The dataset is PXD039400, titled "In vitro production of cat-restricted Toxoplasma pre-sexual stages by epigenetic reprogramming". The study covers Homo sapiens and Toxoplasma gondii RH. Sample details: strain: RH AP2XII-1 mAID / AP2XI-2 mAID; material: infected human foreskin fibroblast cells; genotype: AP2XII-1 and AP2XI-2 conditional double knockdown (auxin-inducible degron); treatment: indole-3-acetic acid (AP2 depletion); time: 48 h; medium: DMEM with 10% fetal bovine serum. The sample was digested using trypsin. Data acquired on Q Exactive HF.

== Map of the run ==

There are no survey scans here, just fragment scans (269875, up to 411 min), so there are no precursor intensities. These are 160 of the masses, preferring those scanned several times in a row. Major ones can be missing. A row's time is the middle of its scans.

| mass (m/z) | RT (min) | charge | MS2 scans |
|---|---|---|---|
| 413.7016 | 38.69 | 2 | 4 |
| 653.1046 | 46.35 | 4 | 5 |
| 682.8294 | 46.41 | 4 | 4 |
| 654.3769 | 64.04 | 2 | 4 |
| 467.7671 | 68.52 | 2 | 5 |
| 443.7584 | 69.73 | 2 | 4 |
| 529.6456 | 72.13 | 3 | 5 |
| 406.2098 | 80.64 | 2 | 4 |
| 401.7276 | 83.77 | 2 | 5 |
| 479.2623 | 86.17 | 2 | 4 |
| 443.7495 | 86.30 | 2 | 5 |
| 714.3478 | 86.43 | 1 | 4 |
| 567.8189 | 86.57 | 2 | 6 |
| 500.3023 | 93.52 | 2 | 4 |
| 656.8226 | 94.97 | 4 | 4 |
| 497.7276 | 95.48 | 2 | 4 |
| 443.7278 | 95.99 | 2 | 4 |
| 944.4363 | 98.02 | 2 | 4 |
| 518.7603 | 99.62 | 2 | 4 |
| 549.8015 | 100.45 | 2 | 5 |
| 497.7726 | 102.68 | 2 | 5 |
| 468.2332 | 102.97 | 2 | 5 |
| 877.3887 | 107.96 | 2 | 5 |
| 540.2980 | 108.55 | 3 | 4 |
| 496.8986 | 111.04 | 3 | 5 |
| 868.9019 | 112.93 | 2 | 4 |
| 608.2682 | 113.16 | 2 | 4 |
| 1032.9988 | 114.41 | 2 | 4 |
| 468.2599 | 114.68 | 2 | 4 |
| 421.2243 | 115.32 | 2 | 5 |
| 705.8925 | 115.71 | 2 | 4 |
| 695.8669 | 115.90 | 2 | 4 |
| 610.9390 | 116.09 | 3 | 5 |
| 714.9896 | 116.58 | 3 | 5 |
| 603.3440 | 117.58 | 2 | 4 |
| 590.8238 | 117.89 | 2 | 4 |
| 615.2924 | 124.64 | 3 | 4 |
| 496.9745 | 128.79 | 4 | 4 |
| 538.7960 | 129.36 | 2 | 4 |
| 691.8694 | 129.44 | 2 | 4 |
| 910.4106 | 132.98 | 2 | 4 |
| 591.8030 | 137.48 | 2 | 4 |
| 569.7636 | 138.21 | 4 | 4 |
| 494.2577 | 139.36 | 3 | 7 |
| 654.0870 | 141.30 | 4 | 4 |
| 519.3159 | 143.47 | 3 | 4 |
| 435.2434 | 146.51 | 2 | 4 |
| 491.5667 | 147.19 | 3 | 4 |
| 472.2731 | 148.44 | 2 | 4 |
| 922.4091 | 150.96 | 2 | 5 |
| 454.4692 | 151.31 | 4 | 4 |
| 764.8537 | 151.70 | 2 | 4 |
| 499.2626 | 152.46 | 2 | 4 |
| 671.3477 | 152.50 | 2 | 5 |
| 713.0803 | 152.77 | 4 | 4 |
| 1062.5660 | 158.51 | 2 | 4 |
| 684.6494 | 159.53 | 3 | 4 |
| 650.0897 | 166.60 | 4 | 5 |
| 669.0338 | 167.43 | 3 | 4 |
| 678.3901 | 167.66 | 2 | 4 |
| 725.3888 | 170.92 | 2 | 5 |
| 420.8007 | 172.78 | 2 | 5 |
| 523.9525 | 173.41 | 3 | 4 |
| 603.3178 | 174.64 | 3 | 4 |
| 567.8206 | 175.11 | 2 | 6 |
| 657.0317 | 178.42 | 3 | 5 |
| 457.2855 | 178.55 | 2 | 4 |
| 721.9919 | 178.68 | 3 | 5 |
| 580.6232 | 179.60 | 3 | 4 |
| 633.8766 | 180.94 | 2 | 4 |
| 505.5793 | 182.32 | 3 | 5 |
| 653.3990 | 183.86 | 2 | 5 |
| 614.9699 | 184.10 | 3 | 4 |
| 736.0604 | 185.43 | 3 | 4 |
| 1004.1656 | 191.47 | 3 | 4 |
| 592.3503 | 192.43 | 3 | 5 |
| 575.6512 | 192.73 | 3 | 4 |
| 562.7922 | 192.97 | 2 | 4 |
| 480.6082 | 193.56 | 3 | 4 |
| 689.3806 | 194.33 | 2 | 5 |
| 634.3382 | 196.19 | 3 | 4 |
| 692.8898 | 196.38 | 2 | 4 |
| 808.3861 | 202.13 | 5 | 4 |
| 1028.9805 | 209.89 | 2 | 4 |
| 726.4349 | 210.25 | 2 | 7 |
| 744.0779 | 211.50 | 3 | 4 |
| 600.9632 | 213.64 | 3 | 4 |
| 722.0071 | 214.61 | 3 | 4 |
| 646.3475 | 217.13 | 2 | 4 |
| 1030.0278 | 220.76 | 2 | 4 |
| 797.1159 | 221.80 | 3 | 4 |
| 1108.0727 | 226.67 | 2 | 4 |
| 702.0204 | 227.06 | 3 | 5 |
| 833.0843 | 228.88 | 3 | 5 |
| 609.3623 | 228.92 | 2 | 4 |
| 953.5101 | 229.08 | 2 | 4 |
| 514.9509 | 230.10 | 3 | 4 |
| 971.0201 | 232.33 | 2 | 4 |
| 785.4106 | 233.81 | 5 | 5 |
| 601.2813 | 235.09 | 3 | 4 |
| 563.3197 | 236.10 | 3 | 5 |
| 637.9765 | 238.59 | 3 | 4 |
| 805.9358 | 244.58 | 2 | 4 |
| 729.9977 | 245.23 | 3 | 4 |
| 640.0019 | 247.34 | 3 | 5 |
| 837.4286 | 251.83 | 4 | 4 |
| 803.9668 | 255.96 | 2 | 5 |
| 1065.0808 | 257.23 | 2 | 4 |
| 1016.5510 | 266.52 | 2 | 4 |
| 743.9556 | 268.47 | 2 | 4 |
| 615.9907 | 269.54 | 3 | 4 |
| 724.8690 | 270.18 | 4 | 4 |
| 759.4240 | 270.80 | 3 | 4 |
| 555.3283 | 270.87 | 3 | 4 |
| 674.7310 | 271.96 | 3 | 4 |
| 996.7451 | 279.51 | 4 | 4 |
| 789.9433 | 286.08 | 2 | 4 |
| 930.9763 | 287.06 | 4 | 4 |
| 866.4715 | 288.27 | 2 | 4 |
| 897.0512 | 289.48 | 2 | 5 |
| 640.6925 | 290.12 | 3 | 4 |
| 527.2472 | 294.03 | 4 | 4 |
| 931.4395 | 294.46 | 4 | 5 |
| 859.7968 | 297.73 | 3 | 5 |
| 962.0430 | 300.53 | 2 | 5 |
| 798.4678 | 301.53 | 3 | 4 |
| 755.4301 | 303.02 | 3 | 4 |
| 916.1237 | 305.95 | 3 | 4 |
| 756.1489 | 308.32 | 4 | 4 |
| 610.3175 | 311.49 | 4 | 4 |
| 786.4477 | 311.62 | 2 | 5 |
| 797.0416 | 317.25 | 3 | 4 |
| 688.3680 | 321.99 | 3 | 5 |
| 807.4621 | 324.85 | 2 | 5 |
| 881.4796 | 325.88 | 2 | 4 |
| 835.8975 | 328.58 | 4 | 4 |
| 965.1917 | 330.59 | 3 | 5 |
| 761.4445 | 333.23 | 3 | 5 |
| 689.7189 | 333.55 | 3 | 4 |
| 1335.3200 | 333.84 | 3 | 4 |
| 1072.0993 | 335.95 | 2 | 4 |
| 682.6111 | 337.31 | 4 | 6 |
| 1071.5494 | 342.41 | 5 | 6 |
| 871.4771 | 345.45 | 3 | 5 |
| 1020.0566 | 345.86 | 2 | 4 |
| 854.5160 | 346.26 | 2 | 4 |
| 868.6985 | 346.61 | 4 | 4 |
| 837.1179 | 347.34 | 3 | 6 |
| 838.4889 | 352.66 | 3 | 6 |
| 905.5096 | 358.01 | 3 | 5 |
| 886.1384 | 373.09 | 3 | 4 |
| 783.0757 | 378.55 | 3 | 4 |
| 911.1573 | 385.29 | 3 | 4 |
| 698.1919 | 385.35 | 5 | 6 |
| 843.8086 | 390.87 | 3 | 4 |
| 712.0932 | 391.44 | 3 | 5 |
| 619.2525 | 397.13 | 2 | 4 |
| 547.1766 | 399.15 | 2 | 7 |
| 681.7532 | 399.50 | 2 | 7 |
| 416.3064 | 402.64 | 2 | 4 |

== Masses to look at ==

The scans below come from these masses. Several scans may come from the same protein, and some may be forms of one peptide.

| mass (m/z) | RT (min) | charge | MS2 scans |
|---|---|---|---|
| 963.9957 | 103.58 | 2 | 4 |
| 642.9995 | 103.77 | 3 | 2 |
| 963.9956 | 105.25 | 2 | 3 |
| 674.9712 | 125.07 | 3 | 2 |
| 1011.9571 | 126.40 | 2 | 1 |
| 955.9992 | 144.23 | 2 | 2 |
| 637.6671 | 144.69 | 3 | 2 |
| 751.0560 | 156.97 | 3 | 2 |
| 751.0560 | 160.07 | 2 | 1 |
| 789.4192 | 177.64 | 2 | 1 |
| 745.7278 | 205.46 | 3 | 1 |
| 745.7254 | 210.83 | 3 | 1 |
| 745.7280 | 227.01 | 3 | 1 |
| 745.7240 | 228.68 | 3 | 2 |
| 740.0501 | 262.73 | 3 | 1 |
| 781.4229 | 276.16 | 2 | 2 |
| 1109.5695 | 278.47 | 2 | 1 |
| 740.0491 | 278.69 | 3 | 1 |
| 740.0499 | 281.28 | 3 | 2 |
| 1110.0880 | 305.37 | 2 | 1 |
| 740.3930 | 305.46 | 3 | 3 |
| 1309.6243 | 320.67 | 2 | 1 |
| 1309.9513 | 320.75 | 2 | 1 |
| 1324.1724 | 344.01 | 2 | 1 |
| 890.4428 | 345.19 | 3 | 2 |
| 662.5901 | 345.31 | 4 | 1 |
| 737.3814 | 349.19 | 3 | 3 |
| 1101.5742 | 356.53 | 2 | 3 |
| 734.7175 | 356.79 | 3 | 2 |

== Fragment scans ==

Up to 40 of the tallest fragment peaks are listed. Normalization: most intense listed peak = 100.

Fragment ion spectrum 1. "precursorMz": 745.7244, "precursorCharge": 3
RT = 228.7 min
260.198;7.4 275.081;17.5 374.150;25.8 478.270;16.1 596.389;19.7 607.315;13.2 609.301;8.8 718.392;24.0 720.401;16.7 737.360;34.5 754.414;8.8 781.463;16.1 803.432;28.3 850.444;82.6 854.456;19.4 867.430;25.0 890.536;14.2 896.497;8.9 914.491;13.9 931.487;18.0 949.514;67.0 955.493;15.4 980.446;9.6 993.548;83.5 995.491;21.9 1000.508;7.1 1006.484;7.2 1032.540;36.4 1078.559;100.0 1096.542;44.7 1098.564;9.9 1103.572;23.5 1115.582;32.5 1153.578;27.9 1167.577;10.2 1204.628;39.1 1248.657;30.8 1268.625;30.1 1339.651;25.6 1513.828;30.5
Labelled peaks:
| m/z | ion |
|---|---|
| 260.198 | y2 |
| 275.081 | b2 |
| 374.150 | b3 |
| 478.270 | y4 |
| 607.315 | y5 |
| 720.401 | y6 |
| 803.432 | y7-CH4SO |
| 854.456 | b8 |
| 867.430 | y7 |
| 931.487 | y8-CH4SO |
| 995.491 | y8 |
| 1032.540 | y9-CH4SO |
| 1096.542 | y9 |
| 1103.572 | y10-CH4SO |
| 1167.577 | y10 |
| 1204.628 | y11-CH4SO |
| 1268.625 | y11 |
| 1513.828 | y14-CH4SO |
Match: C(cam)NVVGKPVITATQM(ox)LESMIK - almost certain, 99%
From: Pyruvate kinase (BN1205_077720, A0A0F7UWM4, Toxoplasma gondii)

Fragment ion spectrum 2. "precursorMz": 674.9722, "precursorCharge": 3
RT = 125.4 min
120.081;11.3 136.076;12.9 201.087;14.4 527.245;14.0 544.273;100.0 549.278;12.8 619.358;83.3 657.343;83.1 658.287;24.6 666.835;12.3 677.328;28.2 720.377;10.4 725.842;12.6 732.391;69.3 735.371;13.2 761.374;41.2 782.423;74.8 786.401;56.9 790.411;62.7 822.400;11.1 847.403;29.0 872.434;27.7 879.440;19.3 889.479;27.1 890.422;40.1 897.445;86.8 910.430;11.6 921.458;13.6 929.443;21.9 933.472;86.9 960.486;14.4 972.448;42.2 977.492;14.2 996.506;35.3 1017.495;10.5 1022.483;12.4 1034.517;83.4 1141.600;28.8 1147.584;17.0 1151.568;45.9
Labelled peaks:
| m/z | ion |
|---|---|
| 136.076 | immonium Y |
| 619.358 | y5 |
| 782.423 | y6 |
| 879.440 | y7-H2O |
| 897.445 | y7 |
| 996.506 | y8 |
Match: IC(cam)YEAETC(cam)VDYPALYR - highly likely, 90%
From: Pyruvate kinase (BN1205_077720, A0A0F7UWM4, Toxoplasma gondii)

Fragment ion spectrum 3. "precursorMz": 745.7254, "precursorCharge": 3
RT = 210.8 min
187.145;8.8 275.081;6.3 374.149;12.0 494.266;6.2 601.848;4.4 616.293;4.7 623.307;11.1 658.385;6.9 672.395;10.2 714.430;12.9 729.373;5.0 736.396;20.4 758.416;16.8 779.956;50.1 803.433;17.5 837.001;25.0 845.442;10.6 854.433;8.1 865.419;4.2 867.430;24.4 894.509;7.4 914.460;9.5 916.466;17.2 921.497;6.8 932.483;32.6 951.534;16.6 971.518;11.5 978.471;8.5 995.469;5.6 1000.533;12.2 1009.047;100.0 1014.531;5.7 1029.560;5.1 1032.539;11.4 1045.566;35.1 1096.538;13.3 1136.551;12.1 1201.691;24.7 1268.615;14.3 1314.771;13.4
Same precursor as scan 1, but 18 min earlier. A modification may sit on another residue here, which would move the fragments between the two sites. The peaks in common include scan 1's b2, b3, y7, y9 and y11.
Labelled peaks:
| m/z | ion |
|---|---|
| 275.081 | b2 |
| 374.149 | b3 |
| 494.266 | y4 |
| 623.307 | y5 |
| 672.395 | y6-CH4SO |
| 736.396 | y6 |
| 803.433 | y7-CH4SO |
| 867.430 | y7 |
| 978.471 | y8-NH3 |
| 1029.560 | y19-NH3++ |
| 1032.539 | y9-CH4SO |
| 1096.538 | y9 |
| 1268.615 | y11 |
Match: C(cam)NVVGKPVITATQMLESM(ox)IK - highly likely, 90%
From: Pyruvate kinase (BN1205_077720, A0A0F7UWM4, Toxoplasma gondii)

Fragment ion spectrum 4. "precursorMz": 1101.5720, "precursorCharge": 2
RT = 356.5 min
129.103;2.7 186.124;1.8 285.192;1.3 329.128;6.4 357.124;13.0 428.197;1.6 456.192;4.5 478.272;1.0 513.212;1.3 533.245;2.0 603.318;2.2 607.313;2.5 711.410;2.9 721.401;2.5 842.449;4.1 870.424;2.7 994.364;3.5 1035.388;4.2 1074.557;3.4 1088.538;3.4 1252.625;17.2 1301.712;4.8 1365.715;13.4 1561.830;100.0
Labelled peaks:
| m/z | ion |
|---|---|
| 129.103 | y1-H2O |
| 186.124 | internal GK |
| 285.192 | internal VGK |
| 329.128 | a3 |
| 357.124 | b3 |
| 428.197 | a4 |
| 456.192 | b4 |
| 478.272 | y4 |
| 513.212 | b5 |
| 603.318 | b12-H2O++ |
| 607.313 | y5 |
| 1252.625 | y11 |
| 1365.715 | y12 |
| 1561.830 | y14 |
Match: C(cam)N(-nh3)VVGKPVITATQMLESMIK - about even, 40%
From: Pyruvate kinase (BN1205_077720, A0A0F7UWM4, Toxoplasma gondii), if the peptide is right

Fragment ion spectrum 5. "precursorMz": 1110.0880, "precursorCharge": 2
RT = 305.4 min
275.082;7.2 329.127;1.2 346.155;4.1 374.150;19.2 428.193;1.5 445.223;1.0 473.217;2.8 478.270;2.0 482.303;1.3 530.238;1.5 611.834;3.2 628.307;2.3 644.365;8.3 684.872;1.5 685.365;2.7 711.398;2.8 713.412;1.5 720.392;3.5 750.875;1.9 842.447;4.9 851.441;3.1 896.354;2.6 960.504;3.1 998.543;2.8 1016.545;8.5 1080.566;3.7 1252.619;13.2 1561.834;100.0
Relative to scan 1, this peptide measures about 15.99 Da lighter. The peaks in common include that scan's b2, b3, y4 and y6. Moved by the same mass: scan 1's y7 to 851.441, y11 to 1252.619.
Labelled peaks:
| m/z | ion |
|---|---|
| 275.082 | b2 |
| 346.155 | a3 |
| 374.150 | b3 |
| 445.223 | a4 |
| 473.217 | b4 |
| 478.270 | y4 |
| 530.238 | b5 |
| 611.834 | b12-H2O++ |
| 684.872 | b13++ |
| 720.392 | y6 |
| 851.441 | y7 |
| 1252.619 | y11 |
| 1561.834 | y14 |
Match: C(cam)NVVGKPVITATQMLESMIK - highly likely, 90%
From: Pyruvate kinase (BN1205_077720, A0A0F7UWM4, Toxoplasma gondii)

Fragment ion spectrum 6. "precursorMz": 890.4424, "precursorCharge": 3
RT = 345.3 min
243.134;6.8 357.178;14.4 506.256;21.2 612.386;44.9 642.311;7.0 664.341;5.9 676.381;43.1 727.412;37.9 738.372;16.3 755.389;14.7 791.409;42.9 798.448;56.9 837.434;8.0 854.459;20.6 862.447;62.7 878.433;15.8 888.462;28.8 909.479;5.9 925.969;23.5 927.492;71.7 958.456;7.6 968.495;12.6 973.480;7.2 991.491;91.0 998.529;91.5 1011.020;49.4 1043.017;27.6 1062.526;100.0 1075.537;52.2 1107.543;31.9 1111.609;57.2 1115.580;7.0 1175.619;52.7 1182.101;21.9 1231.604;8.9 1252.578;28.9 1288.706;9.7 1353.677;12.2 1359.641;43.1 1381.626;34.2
Labelled peaks:
| m/z | ion |
|---|---|
| 243.134 | b2 |
| 357.178 | b3 |
| 612.386 | y6-CH4SO |
| 642.311 | b6 |
| 676.381 | y6 |
| 727.412 | y7-CH4SO |
| 738.372 | b7-NH3 |
| 755.389 | b7 |
| 791.409 | y7 |
| 798.448 | y8-CH4SO |
| 837.434 | b8-NH3 |
| 854.459 | b8 |
| 862.447 | y8 |
| 927.492 | y9-CH4SO |
| 973.480 | y9-H2O |
| 991.491 | y9 |
| 998.529 | y10-CH4SO |
| 1011.020 | y19-CH4SO++ |
| 1043.017 | y19++ |
| 1062.526 | y10 |
| 1075.537 | y20-CH4SO++ |
| 1107.543 | y20++ |
| 1111.609 | y11-CH4SO |
| 1115.580 | b10 |
| 1175.619 | y11 |
| 1252.578 | b11 |
| 1288.706 | y12 |
| 1381.626 | b12 |
Match: IENVEGLVNFDEILAEADGIM(ox)IAR and a sodium ion in place of a proton (+21.982 Da), position not fixed by the fragments - highly likely, 90%
From: Pyruvate kinase (BN1205_077720, A0A0F7UWM4, Toxoplasma gondii)

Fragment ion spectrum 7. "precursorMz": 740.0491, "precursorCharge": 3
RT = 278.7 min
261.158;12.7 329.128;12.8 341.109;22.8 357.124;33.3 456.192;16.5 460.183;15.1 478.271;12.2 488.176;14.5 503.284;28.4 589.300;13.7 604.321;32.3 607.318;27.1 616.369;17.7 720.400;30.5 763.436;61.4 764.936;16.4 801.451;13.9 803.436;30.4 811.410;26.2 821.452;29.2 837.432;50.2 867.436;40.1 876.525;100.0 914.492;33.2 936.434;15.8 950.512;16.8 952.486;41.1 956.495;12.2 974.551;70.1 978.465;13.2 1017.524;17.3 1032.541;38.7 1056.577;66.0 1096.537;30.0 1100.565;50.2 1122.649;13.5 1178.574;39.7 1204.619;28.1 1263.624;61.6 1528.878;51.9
Labelled peaks:
| m/z | ion |
|---|---|
| 329.128 | a3 |
| 357.124 | b3 |
| 456.192 | b4 |
| 478.271 | y4 |
| 589.300 | y5-H2O |
| 607.318 | y5 |
| 720.400 | y6 |
| 803.436 | y7-CH4SO |
| 837.432 | b8 |
| 867.436 | y7 |
| 950.512 | b9 |
| 978.465 | y8-NH3 |
| 1032.541 | y9-CH4SO |
| 1096.537 | y9 |
Match: C(cam)N(-nh3)VVGKPVITATQM(ox)LESMIK - about even, 40%
From: Pyruvate kinase (BN1205_077720, A0A0F7UWM4, Toxoplasma gondii), if the peptide is right

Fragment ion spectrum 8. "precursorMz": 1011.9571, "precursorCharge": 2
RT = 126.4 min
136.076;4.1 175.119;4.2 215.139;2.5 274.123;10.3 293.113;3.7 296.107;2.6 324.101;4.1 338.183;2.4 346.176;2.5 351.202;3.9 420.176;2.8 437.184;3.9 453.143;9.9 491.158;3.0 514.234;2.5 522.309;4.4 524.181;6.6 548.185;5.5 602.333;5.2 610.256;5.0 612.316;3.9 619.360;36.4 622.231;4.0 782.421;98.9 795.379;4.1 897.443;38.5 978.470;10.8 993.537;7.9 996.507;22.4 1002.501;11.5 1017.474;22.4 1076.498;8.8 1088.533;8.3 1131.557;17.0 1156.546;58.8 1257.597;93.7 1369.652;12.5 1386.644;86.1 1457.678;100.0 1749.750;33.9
Same neutral mass as scan 2, at another charge. Shared peaks include scan 2's y5, y6, y7 and y8.
Labelled peaks:
| m/z | ion |
|---|---|
| 136.076 | immonium Y |
| 175.119 | y1 |
| 274.123 | b2 |
| 293.113 | internal YE |
| 296.107 | internal C(cam)Y-CO |
| 324.101 | internal C(cam)Y |
| 338.183 | y2 |
| 437.184 | b3 |
| 453.143 | internal C(cam)YE |
| 522.309 | y4 |
| 524.181 | internal C(cam)YEA |
| 602.333 | y5-NH3 |
| 619.360 | y5 |
| 782.421 | y6 |
| 897.443 | y7 |
| 996.507 | y8 |
| 1156.546 | y9 |
| 1257.597 | y10 |
| 1386.644 | y11 |
| 1457.678 | y12 |
Match: IC(cam)YEAETC(cam)VDYPALYR - almost certain, 99%
From: Pyruvate kinase (BN1205_077720, A0A0F7UWM4, Toxoplasma gondii)

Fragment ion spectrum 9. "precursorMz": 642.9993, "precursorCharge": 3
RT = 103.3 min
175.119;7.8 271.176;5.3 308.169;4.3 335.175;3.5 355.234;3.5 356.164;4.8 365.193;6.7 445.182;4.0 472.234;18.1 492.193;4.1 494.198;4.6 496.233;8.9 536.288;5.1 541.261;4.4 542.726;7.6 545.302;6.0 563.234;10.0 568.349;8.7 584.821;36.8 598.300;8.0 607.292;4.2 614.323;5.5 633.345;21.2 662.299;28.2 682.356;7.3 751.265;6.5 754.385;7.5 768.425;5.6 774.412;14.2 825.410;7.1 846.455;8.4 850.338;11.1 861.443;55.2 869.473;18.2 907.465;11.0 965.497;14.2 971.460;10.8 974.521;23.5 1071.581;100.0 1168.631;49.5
Labelled peaks:
| m/z | ion |
|---|---|
| 175.119 | y1 |
| 492.193 | b4 |
| 536.288 | y10++ |
| 545.302 | y5 |
| 563.234 | b5 |
| 584.821 | y11++ |
| 598.300 | b6-CH4SO |
| 633.345 | y12++ |
| 662.299 | b6 |
| 774.412 | y7 |
| 846.455 | y16-NH3++ |
| 861.443 | y8 |
| 974.521 | y9 |
| 1071.581 | y10 |
| 1168.631 | y11 |
Match: AM(ox)C(cam)LAVPPPISTQEAVAR - almost certain, 99%
From: Pyruvate kinase (BN1205_077720, A0A0F7UWM4, Toxoplasma gondii)

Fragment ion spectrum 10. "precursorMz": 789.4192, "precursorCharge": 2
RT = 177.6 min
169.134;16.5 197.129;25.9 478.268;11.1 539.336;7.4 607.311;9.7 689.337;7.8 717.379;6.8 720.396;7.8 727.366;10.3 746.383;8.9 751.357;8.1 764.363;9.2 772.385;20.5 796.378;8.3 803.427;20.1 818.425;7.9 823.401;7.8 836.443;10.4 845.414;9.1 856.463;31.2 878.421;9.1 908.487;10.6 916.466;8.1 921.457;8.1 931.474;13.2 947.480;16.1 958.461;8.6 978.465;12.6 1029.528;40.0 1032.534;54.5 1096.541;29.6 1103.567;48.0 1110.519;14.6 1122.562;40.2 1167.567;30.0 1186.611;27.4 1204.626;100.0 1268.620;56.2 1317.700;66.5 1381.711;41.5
Compared with scan 1, the neutral mass is about 657.33 Da lighter. Shared peaks include scan 1's y4, y5, y6, y9, y10 and y11. Shifted by that mass: that scan's b8 to 197.129 (b2 here).
Labelled peaks:
| m/z | ion |
|---|---|
| 169.134 | a2 |
| 197.129 | b2 |
| 478.268 | y4 |
| 607.311 | y5 |
| 720.396 | y6 |
| 978.465 | y8-NH3 |
| 1032.534 | y9-CH4SO |
| 1096.541 | y9 |
| 1167.567 | y10 |
| 1204.626 | y11-CH4SO |
| 1268.620 | y11 |
| 1317.700 | y12-CH4SO |
| 1381.711 | y12 |
Match: PVITATQM(ox)LESMIK - almost certain, 99%
From: Pyruvate kinase (BN1205_077720, A0A0F7UWM4, Toxoplasma gondii)

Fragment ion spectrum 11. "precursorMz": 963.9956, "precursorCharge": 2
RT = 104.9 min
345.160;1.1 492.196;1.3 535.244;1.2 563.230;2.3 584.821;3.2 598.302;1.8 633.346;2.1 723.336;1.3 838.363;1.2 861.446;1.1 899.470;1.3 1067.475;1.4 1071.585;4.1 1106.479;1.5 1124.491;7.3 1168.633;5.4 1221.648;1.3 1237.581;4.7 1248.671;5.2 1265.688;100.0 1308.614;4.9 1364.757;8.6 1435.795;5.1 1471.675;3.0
Same neutral mass as scan 9, in a different charge state, but 2 min later. Recurring here: that scan's b4, b5, y8, y10, y11, y11++ and y12++.
Labelled peaks:
| m/z | ion |
|---|---|
| 345.160 | internal C(cam)LA |
| 492.196 | b4 |
| 563.230 | b5 |
| 584.821 | y11++ |
| 598.302 | b6-CH4SO |
| 633.346 | y12++ |
| 861.446 | y8 |
| 1071.585 | y10 |
| 1168.633 | y11 |
| 1248.671 | y12-NH3 |
| 1265.688 | y12 |
| 1364.757 | y13 |
| 1435.795 | y14 |
Match: AM(ox)C(cam)LAVPPPISTQEAVAR - highly likely, 90%
From: Pyruvate kinase (BN1205_077720, A0A0F7UWM4, Toxoplasma gondii)

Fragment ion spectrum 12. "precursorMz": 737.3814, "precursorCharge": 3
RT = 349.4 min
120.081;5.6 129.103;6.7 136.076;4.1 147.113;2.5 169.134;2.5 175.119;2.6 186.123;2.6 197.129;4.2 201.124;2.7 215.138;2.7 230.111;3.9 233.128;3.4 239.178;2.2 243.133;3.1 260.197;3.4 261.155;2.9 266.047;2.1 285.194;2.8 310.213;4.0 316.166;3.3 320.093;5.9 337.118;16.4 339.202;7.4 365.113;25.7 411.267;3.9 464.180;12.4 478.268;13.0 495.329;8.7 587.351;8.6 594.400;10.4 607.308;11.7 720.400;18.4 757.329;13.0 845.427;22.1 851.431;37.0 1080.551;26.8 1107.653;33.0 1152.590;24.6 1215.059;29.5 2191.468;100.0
Compared with scan 5, the neutral mass is about 9.04 Da lighter. The peaks in common include that scan's y4, y6 and y7. Shifted by that mass: scan 5's b2 to 266.047, b3 to 365.113, b4 to 464.180.
Labelled peaks:
| m/z | ion |
|---|---|
| 129.103 | y1-H2O |
| 147.113 | y1 |
| 260.197 | y2 |
| 266.047 | b2 |
| 285.194 | internal VGK |
| 310.213 | internal PVI |
| 337.118 | a3 |
| 365.113 | b3 |
| 464.180 | b4 |
| 478.268 | y4 |
| 607.308 | y5 |
| 720.400 | y6 |
| 845.427 | b8 |
| 851.431 | y7 |
| 1080.551 | y9 |
Match: C(triox)NVVGKPVITATQMLESMIK - highly likely, 85%
From: Pyruvate kinase (BN1205_077720, A0A0F7UWM4, Toxoplasma gondii)

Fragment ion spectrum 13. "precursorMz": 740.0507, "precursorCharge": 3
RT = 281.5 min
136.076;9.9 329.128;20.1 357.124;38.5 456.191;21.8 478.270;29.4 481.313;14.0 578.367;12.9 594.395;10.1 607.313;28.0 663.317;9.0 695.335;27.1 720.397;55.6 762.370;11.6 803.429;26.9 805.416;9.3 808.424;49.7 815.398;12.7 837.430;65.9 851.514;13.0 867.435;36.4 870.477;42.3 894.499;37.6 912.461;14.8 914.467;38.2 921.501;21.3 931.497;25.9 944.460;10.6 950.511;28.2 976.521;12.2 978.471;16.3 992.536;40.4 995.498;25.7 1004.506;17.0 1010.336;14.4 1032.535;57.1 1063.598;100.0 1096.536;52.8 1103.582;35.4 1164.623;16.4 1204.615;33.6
Relative to scan 1, the neutral mass is about 17.02 Da lighter. Shared peaks include scan 1's y4, y5, y6, y7, y8 and y9. Shifted by that mass: scan 1's b3 to 357.124, b8 to 837.430.
Labelled peaks:
| m/z | ion |
|---|---|
| 329.128 | a3 |
| 357.124 | b3 |
| 456.191 | b4 |
| 478.270 | y4 |
| 607.313 | y5 |
| 720.397 | y6 |
| 803.429 | y7-CH4SO |
| 837.430 | b8 |
| 867.435 | y7 |
| 914.467 | b17++ |
| 931.497 | y8-CH4SO |
| 950.511 | b9 |
| 978.471 | y8-NH3 |
| 995.498 | y8 |
| 1032.535 | y9-CH4SO |
| 1096.536 | y9 |
| 1103.582 | y10-CH4SO |
Match: C(cam)N(-nh3)VVGKPVITATQM(ox)LESMIK - more likely than not, 75%
From: Pyruvate kinase (BN1205_077720, A0A0F7UWM4, Toxoplasma gondii), if the peptide is right

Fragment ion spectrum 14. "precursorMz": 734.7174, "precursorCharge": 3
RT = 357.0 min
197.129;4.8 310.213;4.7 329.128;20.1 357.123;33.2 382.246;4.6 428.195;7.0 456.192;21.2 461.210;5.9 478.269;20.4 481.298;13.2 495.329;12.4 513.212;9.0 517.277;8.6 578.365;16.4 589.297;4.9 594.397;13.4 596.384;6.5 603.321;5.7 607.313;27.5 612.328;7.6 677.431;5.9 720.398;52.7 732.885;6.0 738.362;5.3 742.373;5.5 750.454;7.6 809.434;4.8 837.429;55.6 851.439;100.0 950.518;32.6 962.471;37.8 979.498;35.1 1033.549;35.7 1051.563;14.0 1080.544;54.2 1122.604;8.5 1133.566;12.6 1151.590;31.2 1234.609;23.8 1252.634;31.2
Relative to scan 5, this peptide measures about 17.03 Da lighter. Shared peaks include that scan's y4, y6, y7 and y11. Moved by the same mass: that scan's b3 to 357.123, b4 to 456.192, b5 to 513.212.
Labelled peaks:
| m/z | ion |
|---|---|
| 197.129 | internal PV |
| 310.213 | internal PVI |
| 329.128 | a3 |
| 357.123 | b3 |
| 382.246 | internal VGKP |
| 428.195 | a4 |
| 456.192 | b4 |
| 461.210 | internal MLES |
| 478.269 | y4 |
| 513.212 | b5 |
| 517.277 | b10-H2O++ |
| 589.297 | y5-H2O |
| 603.321 | b12-H2O++ |
| 607.313 | y5 |
| 612.328 | b12++ |
| 720.398 | y6 |
| 738.362 | b7 |
| 809.434 | a8 |
| 837.429 | b8 |
| 851.439 | y7 |
| 950.518 | b9 |
| 962.471 | y8-NH3 |
| 979.498 | y8 |
| 1033.549 | b10-H2O |
| 1051.563 | b10 |
| 1080.544 | y9 |
| 1122.604 | b11 |
| 1133.566 | y10-H2O |
| 1151.590 | y10 |
| 1234.609 | y11-H2O |
| 1252.634 | y11 |
Match: C(cam)N(-nh3)VVGKPVITATQMLESMIK - more likely than not, 75%
From: Pyruvate kinase (BN1205_077720, A0A0F7UWM4, Toxoplasma gondii), if the peptide is right

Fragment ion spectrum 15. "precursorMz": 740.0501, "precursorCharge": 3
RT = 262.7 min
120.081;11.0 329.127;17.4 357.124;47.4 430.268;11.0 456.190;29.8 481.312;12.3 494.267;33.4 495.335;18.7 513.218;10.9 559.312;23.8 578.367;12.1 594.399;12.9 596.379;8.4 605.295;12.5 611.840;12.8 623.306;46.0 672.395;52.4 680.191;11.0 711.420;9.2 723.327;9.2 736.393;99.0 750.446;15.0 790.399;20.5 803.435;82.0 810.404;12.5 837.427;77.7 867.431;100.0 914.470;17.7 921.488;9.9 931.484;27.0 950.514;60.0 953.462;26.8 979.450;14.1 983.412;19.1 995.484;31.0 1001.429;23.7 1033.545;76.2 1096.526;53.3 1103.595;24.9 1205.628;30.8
Against scan 1, this peptide measures about 17.02 Da lighter. Recurring here: that scan's y7, y8 and y9. Shifted by that mass: scan 1's b3 to 357.124, b8 to 837.427.
Labelled peaks:
| m/z | ion |
|---|---|
| 329.127 | a3 |
| 357.124 | b3 |
| 430.268 | y4-CH4SO |
| 456.190 | b4 |
| 494.267 | y4 |
| 513.218 | b5 |
| 559.312 | y5-CH4SO |
| 605.295 | y5-H2O |
| 623.306 | y5 |
| 672.395 | y6-CH4SO |
| 736.393 | y6 |
| 803.435 | y7-CH4SO |
| 837.427 | b8 |
| 867.431 | y7 |
| 950.514 | b9 |
| 995.484 | y8 |
| 1033.545 | b10-H2O |
| 1096.526 | y9 |
| 1205.628 | b12-H2O |
Match: C(cam)N(-nh3)VVGKPVITATQMLESM(ox)IK - more likely than not, 75%
From: Pyruvate kinase (BN1205_077720, A0A0F7UWM4, Toxoplasma gondii), if the peptide is right

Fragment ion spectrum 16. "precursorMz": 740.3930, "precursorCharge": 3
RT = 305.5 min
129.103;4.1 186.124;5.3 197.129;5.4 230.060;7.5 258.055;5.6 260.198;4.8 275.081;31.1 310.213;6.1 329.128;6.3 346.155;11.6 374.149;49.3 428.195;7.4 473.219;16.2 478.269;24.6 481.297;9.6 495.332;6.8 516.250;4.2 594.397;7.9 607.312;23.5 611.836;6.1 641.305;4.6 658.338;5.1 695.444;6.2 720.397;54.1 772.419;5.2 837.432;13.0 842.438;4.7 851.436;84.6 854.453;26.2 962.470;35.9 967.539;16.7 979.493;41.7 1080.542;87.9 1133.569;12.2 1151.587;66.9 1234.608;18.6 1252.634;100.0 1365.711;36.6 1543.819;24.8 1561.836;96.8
Same neutral mass as scan 5, in a different charge state and at about the same time. The peaks in common include scan 5's b2, b3, b4, y4, y6, y7, y11 and y14.
Labelled peaks:
| m/z | ion |
|---|---|
| 129.103 | y1-H2O |
| 186.124 | internal GK |
| 197.129 | internal PV |
| 258.055 | b2-NH3 |
| 260.198 | y2 |
| 275.081 | b2 |
| 310.213 | internal PVI |
| 346.155 | a3 |
| 374.149 | b3 |
| 473.219 | b4 |
| 478.269 | y4 |
| 607.312 | y5 |
| 611.836 | b12-H2O++ |
| 641.305 | b6-NH3 |
| 658.338 | b6 |
| 720.397 | y6 |
| 772.419 | y14-H2O++ |
| 837.432 | b8-NH3 |
| 851.436 | y7 |
| 854.453 | b8 |
| 962.470 | y8-NH3 |
| 967.539 | b9 |
| 979.493 | y8 |
| 1080.542 | y9 |
| 1133.569 | y10-H2O |
| 1151.587 | y10 |
| 1234.608 | y11-H2O |
| 1252.634 | y11 |
| 1365.711 | y12 |
| 1543.819 | y14-H2O |
| 1561.836 | y14 |
Match: C(cam)NVVGKPVITATQMLESMIK - almost certain, 99%
From: Pyruvate kinase (BN1205_077720, A0A0F7UWM4, Toxoplasma gondii)

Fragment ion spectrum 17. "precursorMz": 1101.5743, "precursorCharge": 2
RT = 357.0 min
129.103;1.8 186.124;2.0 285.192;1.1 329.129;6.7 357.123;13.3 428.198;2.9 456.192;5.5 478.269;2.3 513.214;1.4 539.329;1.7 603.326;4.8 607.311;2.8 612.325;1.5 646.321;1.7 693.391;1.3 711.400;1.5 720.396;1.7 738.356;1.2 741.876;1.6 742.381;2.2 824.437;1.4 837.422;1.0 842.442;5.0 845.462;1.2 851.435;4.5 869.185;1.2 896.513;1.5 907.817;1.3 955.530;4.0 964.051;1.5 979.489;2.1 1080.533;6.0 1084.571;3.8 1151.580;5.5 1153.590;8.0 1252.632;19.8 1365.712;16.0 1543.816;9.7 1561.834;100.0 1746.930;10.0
Relative to scan 16, this peptide measures about 17.02 Da lighter. Recurring here: that scan's y6, y7, y8, y9, y10, y11, y12 and y14. Moved by the same mass: that scan's b3 to 357.123, b4 to 456.192, b8 to 837.422.
Labelled peaks:
| m/z | ion |
|---|---|
| 129.103 | y1-H2O |
| 186.124 | internal GK |
| 285.192 | internal VGK |
| 329.129 | a3 |
| 357.123 | b3 |
| 428.198 | a4 |
| 456.192 | b4 |
| 478.269 | y4 |
| 513.214 | b5 |
| 603.326 | b12-H2O++ |
| 607.311 | y5 |
| 612.325 | b12++ |
| 720.396 | y6 |
| 738.356 | b7 |
| 741.876 | b14++ |
| 742.381 | b14++ 13C |
| 837.422 | b8 |
| 845.462 | y15++ |
| 851.435 | y7 |
| 964.051 | y18-H2O++ |
| 979.489 | y8 |
| 1080.533 | y9 |
| 1151.580 | y10 |
| 1252.632 | y11 |
| 1365.712 | y12 |
| 1543.816 | y14-H2O |
| 1561.834 | y14 |
| 1746.930 | y16 |
Match: C(cam)N(-nh3)VVGKPVITATQMLESMIK - more likely than not, 75%
From: Pyruvate kinase (BN1205_077720, A0A0F7UWM4, Toxoplasma gondii), if the peptide is right

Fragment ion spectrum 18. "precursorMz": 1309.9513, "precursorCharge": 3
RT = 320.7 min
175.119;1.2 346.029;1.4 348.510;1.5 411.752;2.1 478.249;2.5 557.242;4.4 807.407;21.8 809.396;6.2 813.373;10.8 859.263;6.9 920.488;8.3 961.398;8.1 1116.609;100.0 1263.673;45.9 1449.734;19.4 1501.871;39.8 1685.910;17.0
Labelled peaks:
| m/z | ion |
|---|---|
| 175.119 | y1 |
| 478.249 | y4 |
| 807.407 | y7 |
| 809.396 | y15-H2O++ |
| 813.373 | b9 |
| 920.488 | y8 |
| 1116.609 | y10 |
| 1263.673 | y11 |
| 1449.734 | y13 |
Match: AEAADVANAVLDGTDC(cam)VMLSGETAN(deam)GEFPVITVETMAR isolated at M+2 - about even, 45%; else AEAADVANAVLDGTDC(cam)VMLSGETANGEFPVITVETMAR isolated at M+3 - less likely, 15%
From: Pyruvate kinase (BN1205_077720, A0A0F7UWM4, Toxoplasma gondii), if the peptide is right

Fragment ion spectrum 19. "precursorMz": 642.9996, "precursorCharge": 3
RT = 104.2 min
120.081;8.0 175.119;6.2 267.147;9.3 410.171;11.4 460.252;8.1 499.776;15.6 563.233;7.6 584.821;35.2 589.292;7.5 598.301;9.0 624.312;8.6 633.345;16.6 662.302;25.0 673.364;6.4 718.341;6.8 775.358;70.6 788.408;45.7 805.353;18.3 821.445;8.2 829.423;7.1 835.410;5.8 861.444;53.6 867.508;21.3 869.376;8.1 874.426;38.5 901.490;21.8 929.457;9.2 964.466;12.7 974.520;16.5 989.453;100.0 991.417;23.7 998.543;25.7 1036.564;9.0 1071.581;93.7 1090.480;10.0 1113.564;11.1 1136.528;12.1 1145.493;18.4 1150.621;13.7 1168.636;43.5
The same neutral mass as scan 11, in a different charge state. The peaks in common include scan 11's b5, y8, y10, y11, y11++ and y12++.
Labelled peaks:
| m/z | ion |
|---|---|
| 175.119 | y1 |
| 563.233 | b5 |
| 584.821 | y11++ |
| 598.301 | b6-CH4SO |
| 633.345 | y12++ |
| 662.302 | b6 |
| 673.364 | y6 |
| 861.444 | y8 |
| 974.520 | y9 |
| 1071.581 | y10 |
| 1150.621 | y11-H2O |
| 1168.636 | y11 |
Match: AM(ox)C(cam)LAVPPPISTQEAVAR - highly likely, 90%
From: Pyruvate kinase (BN1205_077720, A0A0F7UWM4, Toxoplasma gondii)
Apparently also in the isolation window: FFDVGEEGLDR/2 at m/z 642.30, with b3 410.171, y4 460.252, y5 589.292, y6 718.341, y7 775.358, y8 874.426, y9 989.453, y10 1136.528

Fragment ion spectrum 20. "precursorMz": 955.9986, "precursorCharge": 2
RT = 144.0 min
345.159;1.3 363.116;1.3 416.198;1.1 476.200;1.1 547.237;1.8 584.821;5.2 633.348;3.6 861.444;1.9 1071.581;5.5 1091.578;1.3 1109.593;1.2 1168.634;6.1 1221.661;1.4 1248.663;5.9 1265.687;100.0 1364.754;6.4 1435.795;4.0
Relative to scan 9, this peptide measures about 15.99 Da lighter. Recurring here: scan 9's y8, y10, y11, y11++ and y12++. Shifted by that mass: scan 9's b4 to 476.200, b5 to 547.237.
Labelled peaks:
| m/z | ion |
|---|---|
| 345.159 | internal C(cam)LA |
| 363.116 | b3 |
| 476.200 | b4 |
| 547.237 | b5 |
| 584.821 | y11++ |
| 633.348 | y12++ |
| 861.444 | y8 |
| 1071.581 | y10 |
| 1168.634 | y11 |
| 1248.663 | y12-NH3 |
| 1265.687 | y12 |
| 1364.754 | y13 |
| 1435.795 | y14 |
Match: AMC(cam)LAVPPPISTQEAVAR - highly likely, 90%
From: Pyruvate kinase (BN1205_077720, A0A0F7UWM4, Toxoplasma gondii)

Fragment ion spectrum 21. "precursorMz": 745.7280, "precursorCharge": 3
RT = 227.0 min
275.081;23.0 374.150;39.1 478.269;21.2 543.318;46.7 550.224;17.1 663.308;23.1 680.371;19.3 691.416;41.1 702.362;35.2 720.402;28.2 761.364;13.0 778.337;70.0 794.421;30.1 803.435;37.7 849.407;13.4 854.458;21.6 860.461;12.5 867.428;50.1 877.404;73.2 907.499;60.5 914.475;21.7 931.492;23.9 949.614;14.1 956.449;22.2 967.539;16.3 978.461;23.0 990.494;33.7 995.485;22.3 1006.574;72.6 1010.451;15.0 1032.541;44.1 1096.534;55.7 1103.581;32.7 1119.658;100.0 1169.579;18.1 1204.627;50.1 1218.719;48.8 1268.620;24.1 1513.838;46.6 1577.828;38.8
The same precursor as scan 3, but 16 min later. A modification may sit on another residue here, which would move the fragments between the two sites. The peaks in common include that scan's b2, b3, y7, y9 and y11.
Labelled peaks:
| m/z | ion |
|---|---|
| 275.081 | b2 |
| 374.150 | b3 |
| 478.269 | y4 |
| 720.402 | y6 |
| 803.435 | y7-CH4SO |
| 849.407 | y7-H2O |
| 854.458 | b8 |
| 867.428 | y7 |
| 931.492 | y8-CH4SO |
| 967.539 | b9 |
| 978.461 | y8-NH3 |
| 995.485 | y8 |
| 1032.541 | y9-CH4SO |
| 1096.534 | y9 |
| 1103.581 | y10-CH4SO |
| 1204.627 | y11-CH4SO |
| 1268.620 | y11 |
| 1513.838 | y14-CH4SO |
| 1577.828 | y14 |
Match: C(cam)NVVGKPVITATQM(ox)LESMIK - almost certain, 98%
From: Pyruvate kinase (BN1205_077720, A0A0F7UWM4, Toxoplasma gondii)

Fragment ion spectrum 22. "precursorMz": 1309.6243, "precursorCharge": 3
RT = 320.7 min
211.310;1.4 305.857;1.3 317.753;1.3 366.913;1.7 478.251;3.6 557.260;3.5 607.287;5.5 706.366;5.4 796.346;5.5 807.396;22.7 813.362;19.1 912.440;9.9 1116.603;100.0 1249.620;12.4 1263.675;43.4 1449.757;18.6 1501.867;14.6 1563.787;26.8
Labelled peaks:
| m/z | ion |
|---|---|
| 478.251 | y4 |
| 557.260 | b6 |
| 607.287 | y5 |
| 706.366 | y6 |
| 796.346 | b9-NH3 |
| 807.396 | y7 |
| 813.362 | b9 |
| 912.440 | b10 |
| 1116.603 | y10 |
| 1263.675 | y11 |
| 1449.757 | y13 |
| 1563.787 | y14 |
Match: AEAADVANAVLDGTDC(cam)VMLSGETANGEFPVITVETMAR isolated at M+2 - highly likely, 90%
From: Pyruvate kinase (BN1205_077720, A0A0F7UWM4, Toxoplasma gondii)

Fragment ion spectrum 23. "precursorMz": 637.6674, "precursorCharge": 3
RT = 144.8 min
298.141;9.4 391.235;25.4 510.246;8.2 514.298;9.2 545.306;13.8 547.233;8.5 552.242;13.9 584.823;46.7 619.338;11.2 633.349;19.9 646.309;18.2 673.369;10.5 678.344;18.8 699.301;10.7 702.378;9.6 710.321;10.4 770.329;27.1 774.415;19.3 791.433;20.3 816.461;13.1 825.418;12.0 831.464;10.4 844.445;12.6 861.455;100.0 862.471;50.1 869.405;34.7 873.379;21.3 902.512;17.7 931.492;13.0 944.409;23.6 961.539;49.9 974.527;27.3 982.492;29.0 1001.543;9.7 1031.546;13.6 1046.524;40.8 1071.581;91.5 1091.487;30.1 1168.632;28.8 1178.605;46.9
Same neutral mass as scan 20, in a different charge state. The peaks in common include that scan's b5, y8, y10, y11, y11++ and y12++.
Labelled peaks:
| m/z | ion |
|---|---|
| 391.235 | internal VPPP |
| 545.306 | y5 |
| 547.233 | b5 |
| 584.823 | y11++ |
| 633.349 | y12++ |
| 646.309 | b6 |
| 673.369 | y6 |
| 774.415 | y7 |
| 861.455 | y8 |
| 974.527 | y9 |
| 1071.581 | y10 |
| 1168.632 | y11 |
Match: AMC(cam)LAVPPPISTQEAVAR - almost certain, 99%
From: Pyruvate kinase (BN1205_077720, A0A0F7UWM4, Toxoplasma gondii)

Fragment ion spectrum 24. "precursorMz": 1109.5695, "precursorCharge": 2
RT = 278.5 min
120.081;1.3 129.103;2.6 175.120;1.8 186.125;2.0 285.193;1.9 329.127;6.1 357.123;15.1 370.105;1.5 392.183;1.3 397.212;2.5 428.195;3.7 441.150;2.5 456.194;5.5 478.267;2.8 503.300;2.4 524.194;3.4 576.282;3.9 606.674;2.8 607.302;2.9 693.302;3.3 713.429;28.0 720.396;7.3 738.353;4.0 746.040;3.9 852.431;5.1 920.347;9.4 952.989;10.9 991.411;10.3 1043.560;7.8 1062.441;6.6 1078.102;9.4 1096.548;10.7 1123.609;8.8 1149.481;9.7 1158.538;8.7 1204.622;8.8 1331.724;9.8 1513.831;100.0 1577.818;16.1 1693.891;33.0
Labelled peaks:
| m/z | ion |
|---|---|
| 129.103 | y1-H2O |
| 329.127 | a3 |
| 357.123 | b3 |
| 428.195 | a4 |
| 456.194 | b4 |
| 478.267 | y4 |
| 607.302 | y5 |
| 720.396 | y6 |
| 738.353 | b7 |
| 1096.548 | y9 |
| 1204.622 | y11-CH4SO |
| 1513.831 | y14-CH4SO |
| 1577.818 | y14 |
Match: C(cam)N(-nh3)VVGKPVITATQM(ox)LESMIK - about even, 40%
From: Pyruvate kinase (BN1205_077720, A0A0F7UWM4, Toxoplasma gondii), if the peptide is right

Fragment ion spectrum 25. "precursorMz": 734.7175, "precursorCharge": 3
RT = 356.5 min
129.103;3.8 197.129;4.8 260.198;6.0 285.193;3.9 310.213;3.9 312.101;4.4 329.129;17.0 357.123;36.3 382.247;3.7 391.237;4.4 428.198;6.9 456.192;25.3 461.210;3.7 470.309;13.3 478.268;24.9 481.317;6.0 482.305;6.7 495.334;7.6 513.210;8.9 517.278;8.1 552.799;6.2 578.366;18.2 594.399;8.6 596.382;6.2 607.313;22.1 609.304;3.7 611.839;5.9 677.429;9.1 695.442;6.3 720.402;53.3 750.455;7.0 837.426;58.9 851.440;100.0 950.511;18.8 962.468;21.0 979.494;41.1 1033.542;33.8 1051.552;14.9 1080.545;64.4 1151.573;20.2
Compared with scan 16, the neutral mass is about 17.03 Da lighter. The peaks in common include scan 16's y2, y4, y5, y6, y7, y8, y9 and y10. Shifted by that mass: scan 16's b3 to 357.123, b4 to 456.192, b8 to 837.426, b9 to 950.511.
Labelled peaks:
| m/z | ion |
|---|---|
| 129.103 | y1-H2O |
| 197.129 | internal PV |
| 260.198 | y2 |
| 285.193 | internal VGK |
| 310.213 | internal PVI |
| 329.129 | a3 |
| 357.123 | b3 |
| 382.247 | internal VGKP |
| 391.237 | y3 |
| 428.198 | a4 |
| 456.192 | b4 |
| 478.268 | y4 |
| 513.210 | b5 |
| 517.278 | b10-H2O++ |
| 552.799 | b11-H2O++ |
| 607.313 | y5 |
| 720.402 | y6 |
| 837.426 | b8 |
| 851.440 | y7 |
| 950.511 | b9 |
| 962.468 | y8-NH3 |
| 979.494 | y8 |
| 1033.542 | b10-H2O |
| 1051.552 | b10 |
| 1080.545 | y9 |
| 1151.573 | y10 |
Match: C(cam)N(-nh3)VVGKPVITATQMLESMIK - more likely than not, 75%
From: Pyruvate kinase (BN1205_077720, A0A0F7UWM4, Toxoplasma gondii), if the peptide is right

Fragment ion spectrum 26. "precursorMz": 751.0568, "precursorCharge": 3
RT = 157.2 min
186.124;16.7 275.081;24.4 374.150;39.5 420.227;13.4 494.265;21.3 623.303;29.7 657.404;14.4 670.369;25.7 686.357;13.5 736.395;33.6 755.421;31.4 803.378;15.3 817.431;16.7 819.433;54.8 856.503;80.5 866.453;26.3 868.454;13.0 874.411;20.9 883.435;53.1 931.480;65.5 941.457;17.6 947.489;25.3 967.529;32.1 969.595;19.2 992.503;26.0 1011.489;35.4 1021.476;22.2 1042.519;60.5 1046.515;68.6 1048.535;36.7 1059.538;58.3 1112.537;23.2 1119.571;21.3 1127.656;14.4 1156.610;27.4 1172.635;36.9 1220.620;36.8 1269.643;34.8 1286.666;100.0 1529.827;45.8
Against scan 21, this peptide measures about 15.99 Da heavier. The peaks in common include scan 21's b2 and b3. Moved by the same mass: scan 21's y4 to 494.265, y6 to 736.395, y7 to 883.435, y8 to 1011.489, y9 to 1112.537.
Labelled peaks:
| m/z | ion |
|---|---|
| 275.081 | b2 |
| 374.150 | b3 |
| 494.265 | y4 |
| 623.303 | y5 |
| 736.395 | y6 |
| 819.433 | y7-CH4SO |
| 883.435 | y7 |
| 947.489 | y8-CH4SO |
| 1011.489 | y8 |
| 1048.535 | y9-CH4SO |
| 1112.537 | y9 |
| 1119.571 | y10-CH4SO |
| 1220.620 | y11-CH4SO |
| 1529.827 | y14-CH4SO |
Match: C(cam)NVVGKPVITATQM(ox)LESM(ox)IK - highly likely, 90%
From: Pyruvate kinase (BN1205_077720, A0A0F7UWM4, Toxoplasma gondii)

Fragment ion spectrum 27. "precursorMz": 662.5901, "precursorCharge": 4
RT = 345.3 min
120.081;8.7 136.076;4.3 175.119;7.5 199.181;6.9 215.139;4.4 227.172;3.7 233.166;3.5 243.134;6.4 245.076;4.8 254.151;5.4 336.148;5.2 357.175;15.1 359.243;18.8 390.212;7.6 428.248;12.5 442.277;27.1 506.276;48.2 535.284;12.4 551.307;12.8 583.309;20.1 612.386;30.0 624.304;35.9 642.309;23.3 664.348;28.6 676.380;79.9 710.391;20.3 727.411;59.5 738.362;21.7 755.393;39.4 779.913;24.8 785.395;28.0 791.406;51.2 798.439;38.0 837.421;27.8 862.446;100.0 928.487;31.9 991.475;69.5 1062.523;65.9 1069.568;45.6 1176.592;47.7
Against scan 6, the neutral mass is about 21.97 Da lighter. Shared peaks include scan 6's b3, b6, b7, y6, y7, y8, y9 and y10.
Labelled peaks:
| m/z | ion |
|---|---|
| 120.081 | immonium F |
| 175.119 | y1 |
| 215.139 | a2 |
| 243.134 | b2 |
| 245.076 | internal DE |
| 357.175 | b3 |
| 359.243 | y3 |
| 442.277 | y4-CH4SO |
| 506.276 | y4 |
| 612.386 | y6-CH4SO |
| 624.304 | b6-H2O |
| 642.309 | b6 |
| 676.380 | y6 |
| 727.411 | y7-CH4SO |
| 738.362 | b7-NH3 |
| 755.393 | b7 |
| 791.406 | y7 |
| 862.446 | y8 |
| 991.475 | y9 |
| 1062.523 | y10 |
Match: IENVEGLVNFDEILAEADGIM(ox)IAR - almost certain, 99%
From: Pyruvate kinase (BN1205_077720, A0A0F7UWM4, Toxoplasma gondii)

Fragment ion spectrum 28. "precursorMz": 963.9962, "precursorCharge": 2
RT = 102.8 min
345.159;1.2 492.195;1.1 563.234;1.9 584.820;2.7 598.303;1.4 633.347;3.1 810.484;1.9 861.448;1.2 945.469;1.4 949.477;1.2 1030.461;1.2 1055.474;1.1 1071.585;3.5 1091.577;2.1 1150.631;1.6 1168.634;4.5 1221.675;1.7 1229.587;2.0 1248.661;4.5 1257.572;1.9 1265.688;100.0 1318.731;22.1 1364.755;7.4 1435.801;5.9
Same neutral mass as scan 19, in a different charge state. The peaks in common include scan 19's b5, y8, y10, y11, y11++ and y12++.
Labelled peaks:
| m/z | ion |
|---|---|
| 345.159 | internal C(cam)LA |
| 492.195 | b4 |
| 563.234 | b5 |
| 584.820 | y11++ |
| 598.303 | b6-CH4SO |
| 633.347 | y12++ |
| 861.448 | y8 |
| 1071.585 | y10 |
| 1150.631 | y11-H2O |
| 1168.634 | y11 |
| 1248.661 | y12-NH3 |
| 1265.688 | y12 |
| 1364.755 | y13 |
| 1435.801 | y14 |
Match: AM(ox)C(cam)LAVPPPISTQEAVAR - highly likely, 90%
From: Pyruvate kinase (BN1205_077720, A0A0F7UWM4, Toxoplasma gondii)

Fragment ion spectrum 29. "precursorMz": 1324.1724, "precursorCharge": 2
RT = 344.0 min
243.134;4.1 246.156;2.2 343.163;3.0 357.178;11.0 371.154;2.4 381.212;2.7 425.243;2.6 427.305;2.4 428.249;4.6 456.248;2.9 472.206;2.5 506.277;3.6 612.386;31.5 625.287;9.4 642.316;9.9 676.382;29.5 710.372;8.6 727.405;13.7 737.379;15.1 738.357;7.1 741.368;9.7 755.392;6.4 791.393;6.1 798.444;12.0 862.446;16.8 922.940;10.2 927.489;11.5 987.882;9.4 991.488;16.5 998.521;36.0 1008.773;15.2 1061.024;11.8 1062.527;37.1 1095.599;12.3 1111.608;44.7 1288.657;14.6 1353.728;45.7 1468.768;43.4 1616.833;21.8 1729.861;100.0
The same neutral mass as scan 27, in a different charge state. The peaks in common include that scan's b3, b6, b7, y4, y6, y8, y9 and y10.
Labelled peaks:
| m/z | ion |
|---|---|
| 243.134 | b2 |
| 246.156 | y2 |
| 343.163 | internal ENV |
| 357.178 | b3 |
| 428.249 | a4 |
| 456.248 | b4 |
| 472.206 | internal ENVE |
| 506.277 | y4 |
| 612.386 | y6-CH4SO |
| 625.287 | b6-NH3 |
| 642.316 | b6 |
| 676.382 | y6 |
| 727.405 | y7-CH4SO |
| 737.379 | b7-H2O |
| 755.392 | b7 |
| 798.444 | y8-CH4SO |
| 862.446 | y8 |
| 927.489 | y9-CH4SO |
| 991.488 | y9 |
| 998.521 | y10-CH4SO |
| 1062.527 | y10 |
| 1111.608 | y11-CH4SO |
| 1468.768 | y14-CH4SO |
Match: IENVEGLVNFDEILAEADGIM(ox)IAR - almost certain, 99%
From: Pyruvate kinase (BN1205_077720, A0A0F7UWM4, Toxoplasma gondii)

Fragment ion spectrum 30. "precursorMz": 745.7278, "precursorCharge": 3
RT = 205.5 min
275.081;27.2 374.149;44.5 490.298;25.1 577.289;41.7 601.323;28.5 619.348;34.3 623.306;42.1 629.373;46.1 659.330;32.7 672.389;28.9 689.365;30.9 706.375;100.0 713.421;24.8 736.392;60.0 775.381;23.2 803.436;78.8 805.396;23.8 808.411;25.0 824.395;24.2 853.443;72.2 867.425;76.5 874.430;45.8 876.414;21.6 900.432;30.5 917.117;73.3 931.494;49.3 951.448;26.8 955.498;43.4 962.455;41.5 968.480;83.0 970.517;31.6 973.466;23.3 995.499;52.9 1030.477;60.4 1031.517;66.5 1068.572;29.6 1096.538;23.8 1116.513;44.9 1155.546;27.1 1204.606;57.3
Same precursor as scan 21, but 22 min earlier. A modification may sit on another residue here, which would move the fragments between the two sites. Shared peaks include that scan's b2, b3, y7, y8 and y9.
Labelled peaks:
| m/z | ion |
|---|---|
| 275.081 | b2 |
| 374.149 | b3 |
| 623.306 | y5 |
| 672.389 | y6-CH4SO |
| 736.392 | y6 |
| 803.436 | y7-CH4SO |
| 867.425 | y7 |
| 931.494 | y8-CH4SO |
| 995.499 | y8 |
| 1068.572 | b10 |
| 1096.538 | y9 |
Match: C(cam)NVVGKPVITATQMLESM(ox)IK - highly likely, 90%
From: Pyruvate kinase (BN1205_077720, A0A0F7UWM4, Toxoplasma gondii)

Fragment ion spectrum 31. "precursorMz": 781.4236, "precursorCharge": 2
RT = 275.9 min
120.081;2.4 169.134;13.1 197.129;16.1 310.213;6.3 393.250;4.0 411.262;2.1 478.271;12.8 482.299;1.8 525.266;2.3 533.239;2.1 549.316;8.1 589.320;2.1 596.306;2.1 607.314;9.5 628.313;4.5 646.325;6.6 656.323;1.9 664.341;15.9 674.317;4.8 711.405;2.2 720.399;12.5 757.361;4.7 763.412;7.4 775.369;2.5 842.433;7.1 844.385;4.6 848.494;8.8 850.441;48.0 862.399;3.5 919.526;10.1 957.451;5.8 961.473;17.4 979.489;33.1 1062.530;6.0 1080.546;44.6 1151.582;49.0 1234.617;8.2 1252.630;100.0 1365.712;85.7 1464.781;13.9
Relative to scan 10, the neutral mass is about 15.99 Da lighter. Shared peaks include scan 10's b2, y4, y5 and y6. Moved by the same mass: scan 10's y9 to 1080.546, y10 to 1151.582, y11 to 1252.630, y12 to 1365.712.
Labelled peaks:
| m/z | ion |
|---|---|
| 169.134 | a2 |
| 197.129 | b2 |
| 310.213 | b3 |
| 393.250 | b4-H2O |
| 411.262 | b4 |
| 478.271 | y4 |
| 482.299 | b5 |
| 607.314 | y5 |
| 711.405 | b7 |
| 720.399 | y6 |
| 979.489 | y8 |
| 1062.530 | y9-H2O |
| 1080.546 | y9 |
| 1151.582 | y10 |
| 1234.617 | y11-H2O |
| 1252.630 | y11 |
| 1365.712 | y12 |
| 1464.781 | y13 |
Match: PVITATQMLESMIK - almost certain, 99%
From: Pyruvate kinase (BN1205_077720, A0A0F7UWM4, Toxoplasma gondii)

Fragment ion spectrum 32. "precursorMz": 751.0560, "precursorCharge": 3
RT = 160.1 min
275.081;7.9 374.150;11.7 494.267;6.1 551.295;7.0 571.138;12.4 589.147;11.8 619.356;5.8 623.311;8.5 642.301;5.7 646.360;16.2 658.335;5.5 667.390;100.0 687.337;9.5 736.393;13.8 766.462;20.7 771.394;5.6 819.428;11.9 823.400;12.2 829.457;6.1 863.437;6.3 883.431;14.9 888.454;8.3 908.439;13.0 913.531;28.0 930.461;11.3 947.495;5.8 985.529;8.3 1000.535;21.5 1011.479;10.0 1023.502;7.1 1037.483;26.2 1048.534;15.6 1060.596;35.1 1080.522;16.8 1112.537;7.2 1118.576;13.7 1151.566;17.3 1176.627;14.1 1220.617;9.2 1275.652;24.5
Same precursor as scan 26, but 3 min later. Shared peaks include scan 26's b2, b3, y4, y5, y6, y7, y8 and y9.
Labelled peaks:
| m/z | ion |
|---|---|
| 275.081 | b2 |
| 374.150 | b3 |
| 494.267 | y4 |
| 623.311 | y5 |
| 658.335 | b6 |
| 736.393 | y6 |
| 819.428 | y7-CH4SO |
| 883.431 | y7 |
| 947.495 | y8-CH4SO |
| 1011.479 | y8 |
| 1048.534 | y9-CH4SO |
| 1112.537 | y9 |
| 1220.617 | y11-CH4SO |
Match: C(cam)NVVGKPVITATQM(ox)LESM(ox)IK - highly likely, 90%
From: Pyruvate kinase (BN1205_077720, A0A0F7UWM4, Toxoplasma gondii)

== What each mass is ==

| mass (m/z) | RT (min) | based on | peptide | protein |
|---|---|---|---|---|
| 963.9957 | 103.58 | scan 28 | AM(ox)C(cam)LAVPPPISTQEAVAR | Pyruvate kinase (A0A0F7UWM4) |
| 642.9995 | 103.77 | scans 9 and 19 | AM(ox)C(cam)LAVPPPISTQEAVAR | Pyruvate kinase (A0A0F7UWM4) |
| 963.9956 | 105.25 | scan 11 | AM(ox)C(cam)LAVPPPISTQEAVAR | Pyruvate kinase (A0A0F7UWM4) |
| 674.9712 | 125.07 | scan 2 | IC(cam)YEAETC(cam)VDYPALYR | Pyruvate kinase (A0A0F7UWM4) |
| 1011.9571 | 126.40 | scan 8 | IC(cam)YEAETC(cam)VDYPALYR | Pyruvate kinase (A0A0F7UWM4) |
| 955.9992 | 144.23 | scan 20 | AMC(cam)LAVPPPISTQEAVAR | Pyruvate kinase (A0A0F7UWM4) |
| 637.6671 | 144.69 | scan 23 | AMC(cam)LAVPPPISTQEAVAR | Pyruvate kinase (A0A0F7UWM4) |
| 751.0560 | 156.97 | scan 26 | C(cam)NVVGKPVITATQM(ox)LESM(ox)IK | Pyruvate kinase (A0A0F7UWM4) |
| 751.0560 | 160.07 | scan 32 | C(cam)NVVGKPVITATQM(ox)LESM(ox)IK | Pyruvate kinase (A0A0F7UWM4) |
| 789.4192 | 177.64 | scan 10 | PVITATQM(ox)LESMIK | Pyruvate kinase (A0A0F7UWM4) |
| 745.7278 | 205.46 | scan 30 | C(cam)NVVGKPVITATQMLESM(ox)IK | Pyruvate kinase (A0A0F7UWM4) |
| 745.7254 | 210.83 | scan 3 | C(cam)NVVGKPVITATQMLESM(ox)IK | Pyruvate kinase (A0A0F7UWM4) |
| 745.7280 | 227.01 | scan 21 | C(cam)NVVGKPVITATQM(ox)LESMIK | Pyruvate kinase (A0A0F7UWM4) |
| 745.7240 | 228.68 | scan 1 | C(cam)NVVGKPVITATQM(ox)LESMIK | Pyruvate kinase (A0A0F7UWM4) |
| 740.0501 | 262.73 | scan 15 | C(cam)N(-nh3)VVGKPVITATQMLESM(ox)IK (uncertain) | Pyruvate kinase (A0A0F7UWM4), if the peptide is right |
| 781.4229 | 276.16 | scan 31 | PVITATQMLESMIK | Pyruvate kinase (A0A0F7UWM4) |
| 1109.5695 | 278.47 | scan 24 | C(cam)N(-nh3)VVGKPVITATQM(ox)LESMIK (only a guess) | Pyruvate kinase (A0A0F7UWM4), if the peptide is right |
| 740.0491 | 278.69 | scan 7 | C(cam)N(-nh3)VVGKPVITATQM(ox)LESMIK (only a guess) | Pyruvate kinase (A0A0F7UWM4), if the peptide is right |
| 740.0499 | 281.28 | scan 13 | C(cam)N(-nh3)VVGKPVITATQM(ox)LESMIK (uncertain) | Pyruvate kinase (A0A0F7UWM4), if the peptide is right |
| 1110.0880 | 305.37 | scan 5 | C(cam)NVVGKPVITATQMLESMIK | Pyruvate kinase (A0A0F7UWM4) |
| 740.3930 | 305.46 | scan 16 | C(cam)NVVGKPVITATQMLESMIK | Pyruvate kinase (A0A0F7UWM4) |
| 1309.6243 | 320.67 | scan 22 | AEAADVANAVLDGTDC(cam)VMLSGETANGEFPVITVETMAR isolated at M+2 | Pyruvate kinase (A0A0F7UWM4) |
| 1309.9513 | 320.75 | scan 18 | AEAADVANAVLDGTDC(cam)VMLSGETAN(deam)GEFPVITVETMAR isolated at M+2 (only a guess) | Pyruvate kinase (A0A0F7UWM4), if the peptide is right |
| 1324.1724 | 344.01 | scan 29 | IENVEGLVNFDEILAEADGIM(ox)IAR | Pyruvate kinase (A0A0F7UWM4) |
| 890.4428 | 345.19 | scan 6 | IENVEGLVNFDEILAEADGIM(ox)IAR plus a sodium ion in place of a proton (+21.982 Da), site not determined | Pyruvate kinase (A0A0F7UWM4) |
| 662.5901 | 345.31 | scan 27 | IENVEGLVNFDEILAEADGIM(ox)IAR | Pyruvate kinase (A0A0F7UWM4) |
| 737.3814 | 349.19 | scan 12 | C(triox)NVVGKPVITATQMLESMIK | Pyruvate kinase (A0A0F7UWM4) |
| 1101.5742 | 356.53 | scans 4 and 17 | C(cam)N(-nh3)VVGKPVITATQMLESMIK (uncertain) | Pyruvate kinase (A0A0F7UWM4), if the peptide is right |
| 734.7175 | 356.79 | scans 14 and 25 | C(cam)N(-nh3)VVGKPVITATQMLESMIK (uncertain) | Pyruvate kinase (A0A0F7UWM4), if the peptide is right |

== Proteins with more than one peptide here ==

- Scans 1, 2, 3, 5, 6, 8, 9, 10, 11, 12, 16, 19, 20, 21, 22, 23, 26, 27, 28, 29, 30, 31 and 32: 6 peptides of Pyruvate kinase (BN1205_077720, A0A0F7UWM4, Toxoplasma gondii). These scans cover residues 276-299, 322-341 and 348-419 of its 531 residues. Scans 4, 7, 13, 14, 15, 17, 18, 24 and 25 may belong here too.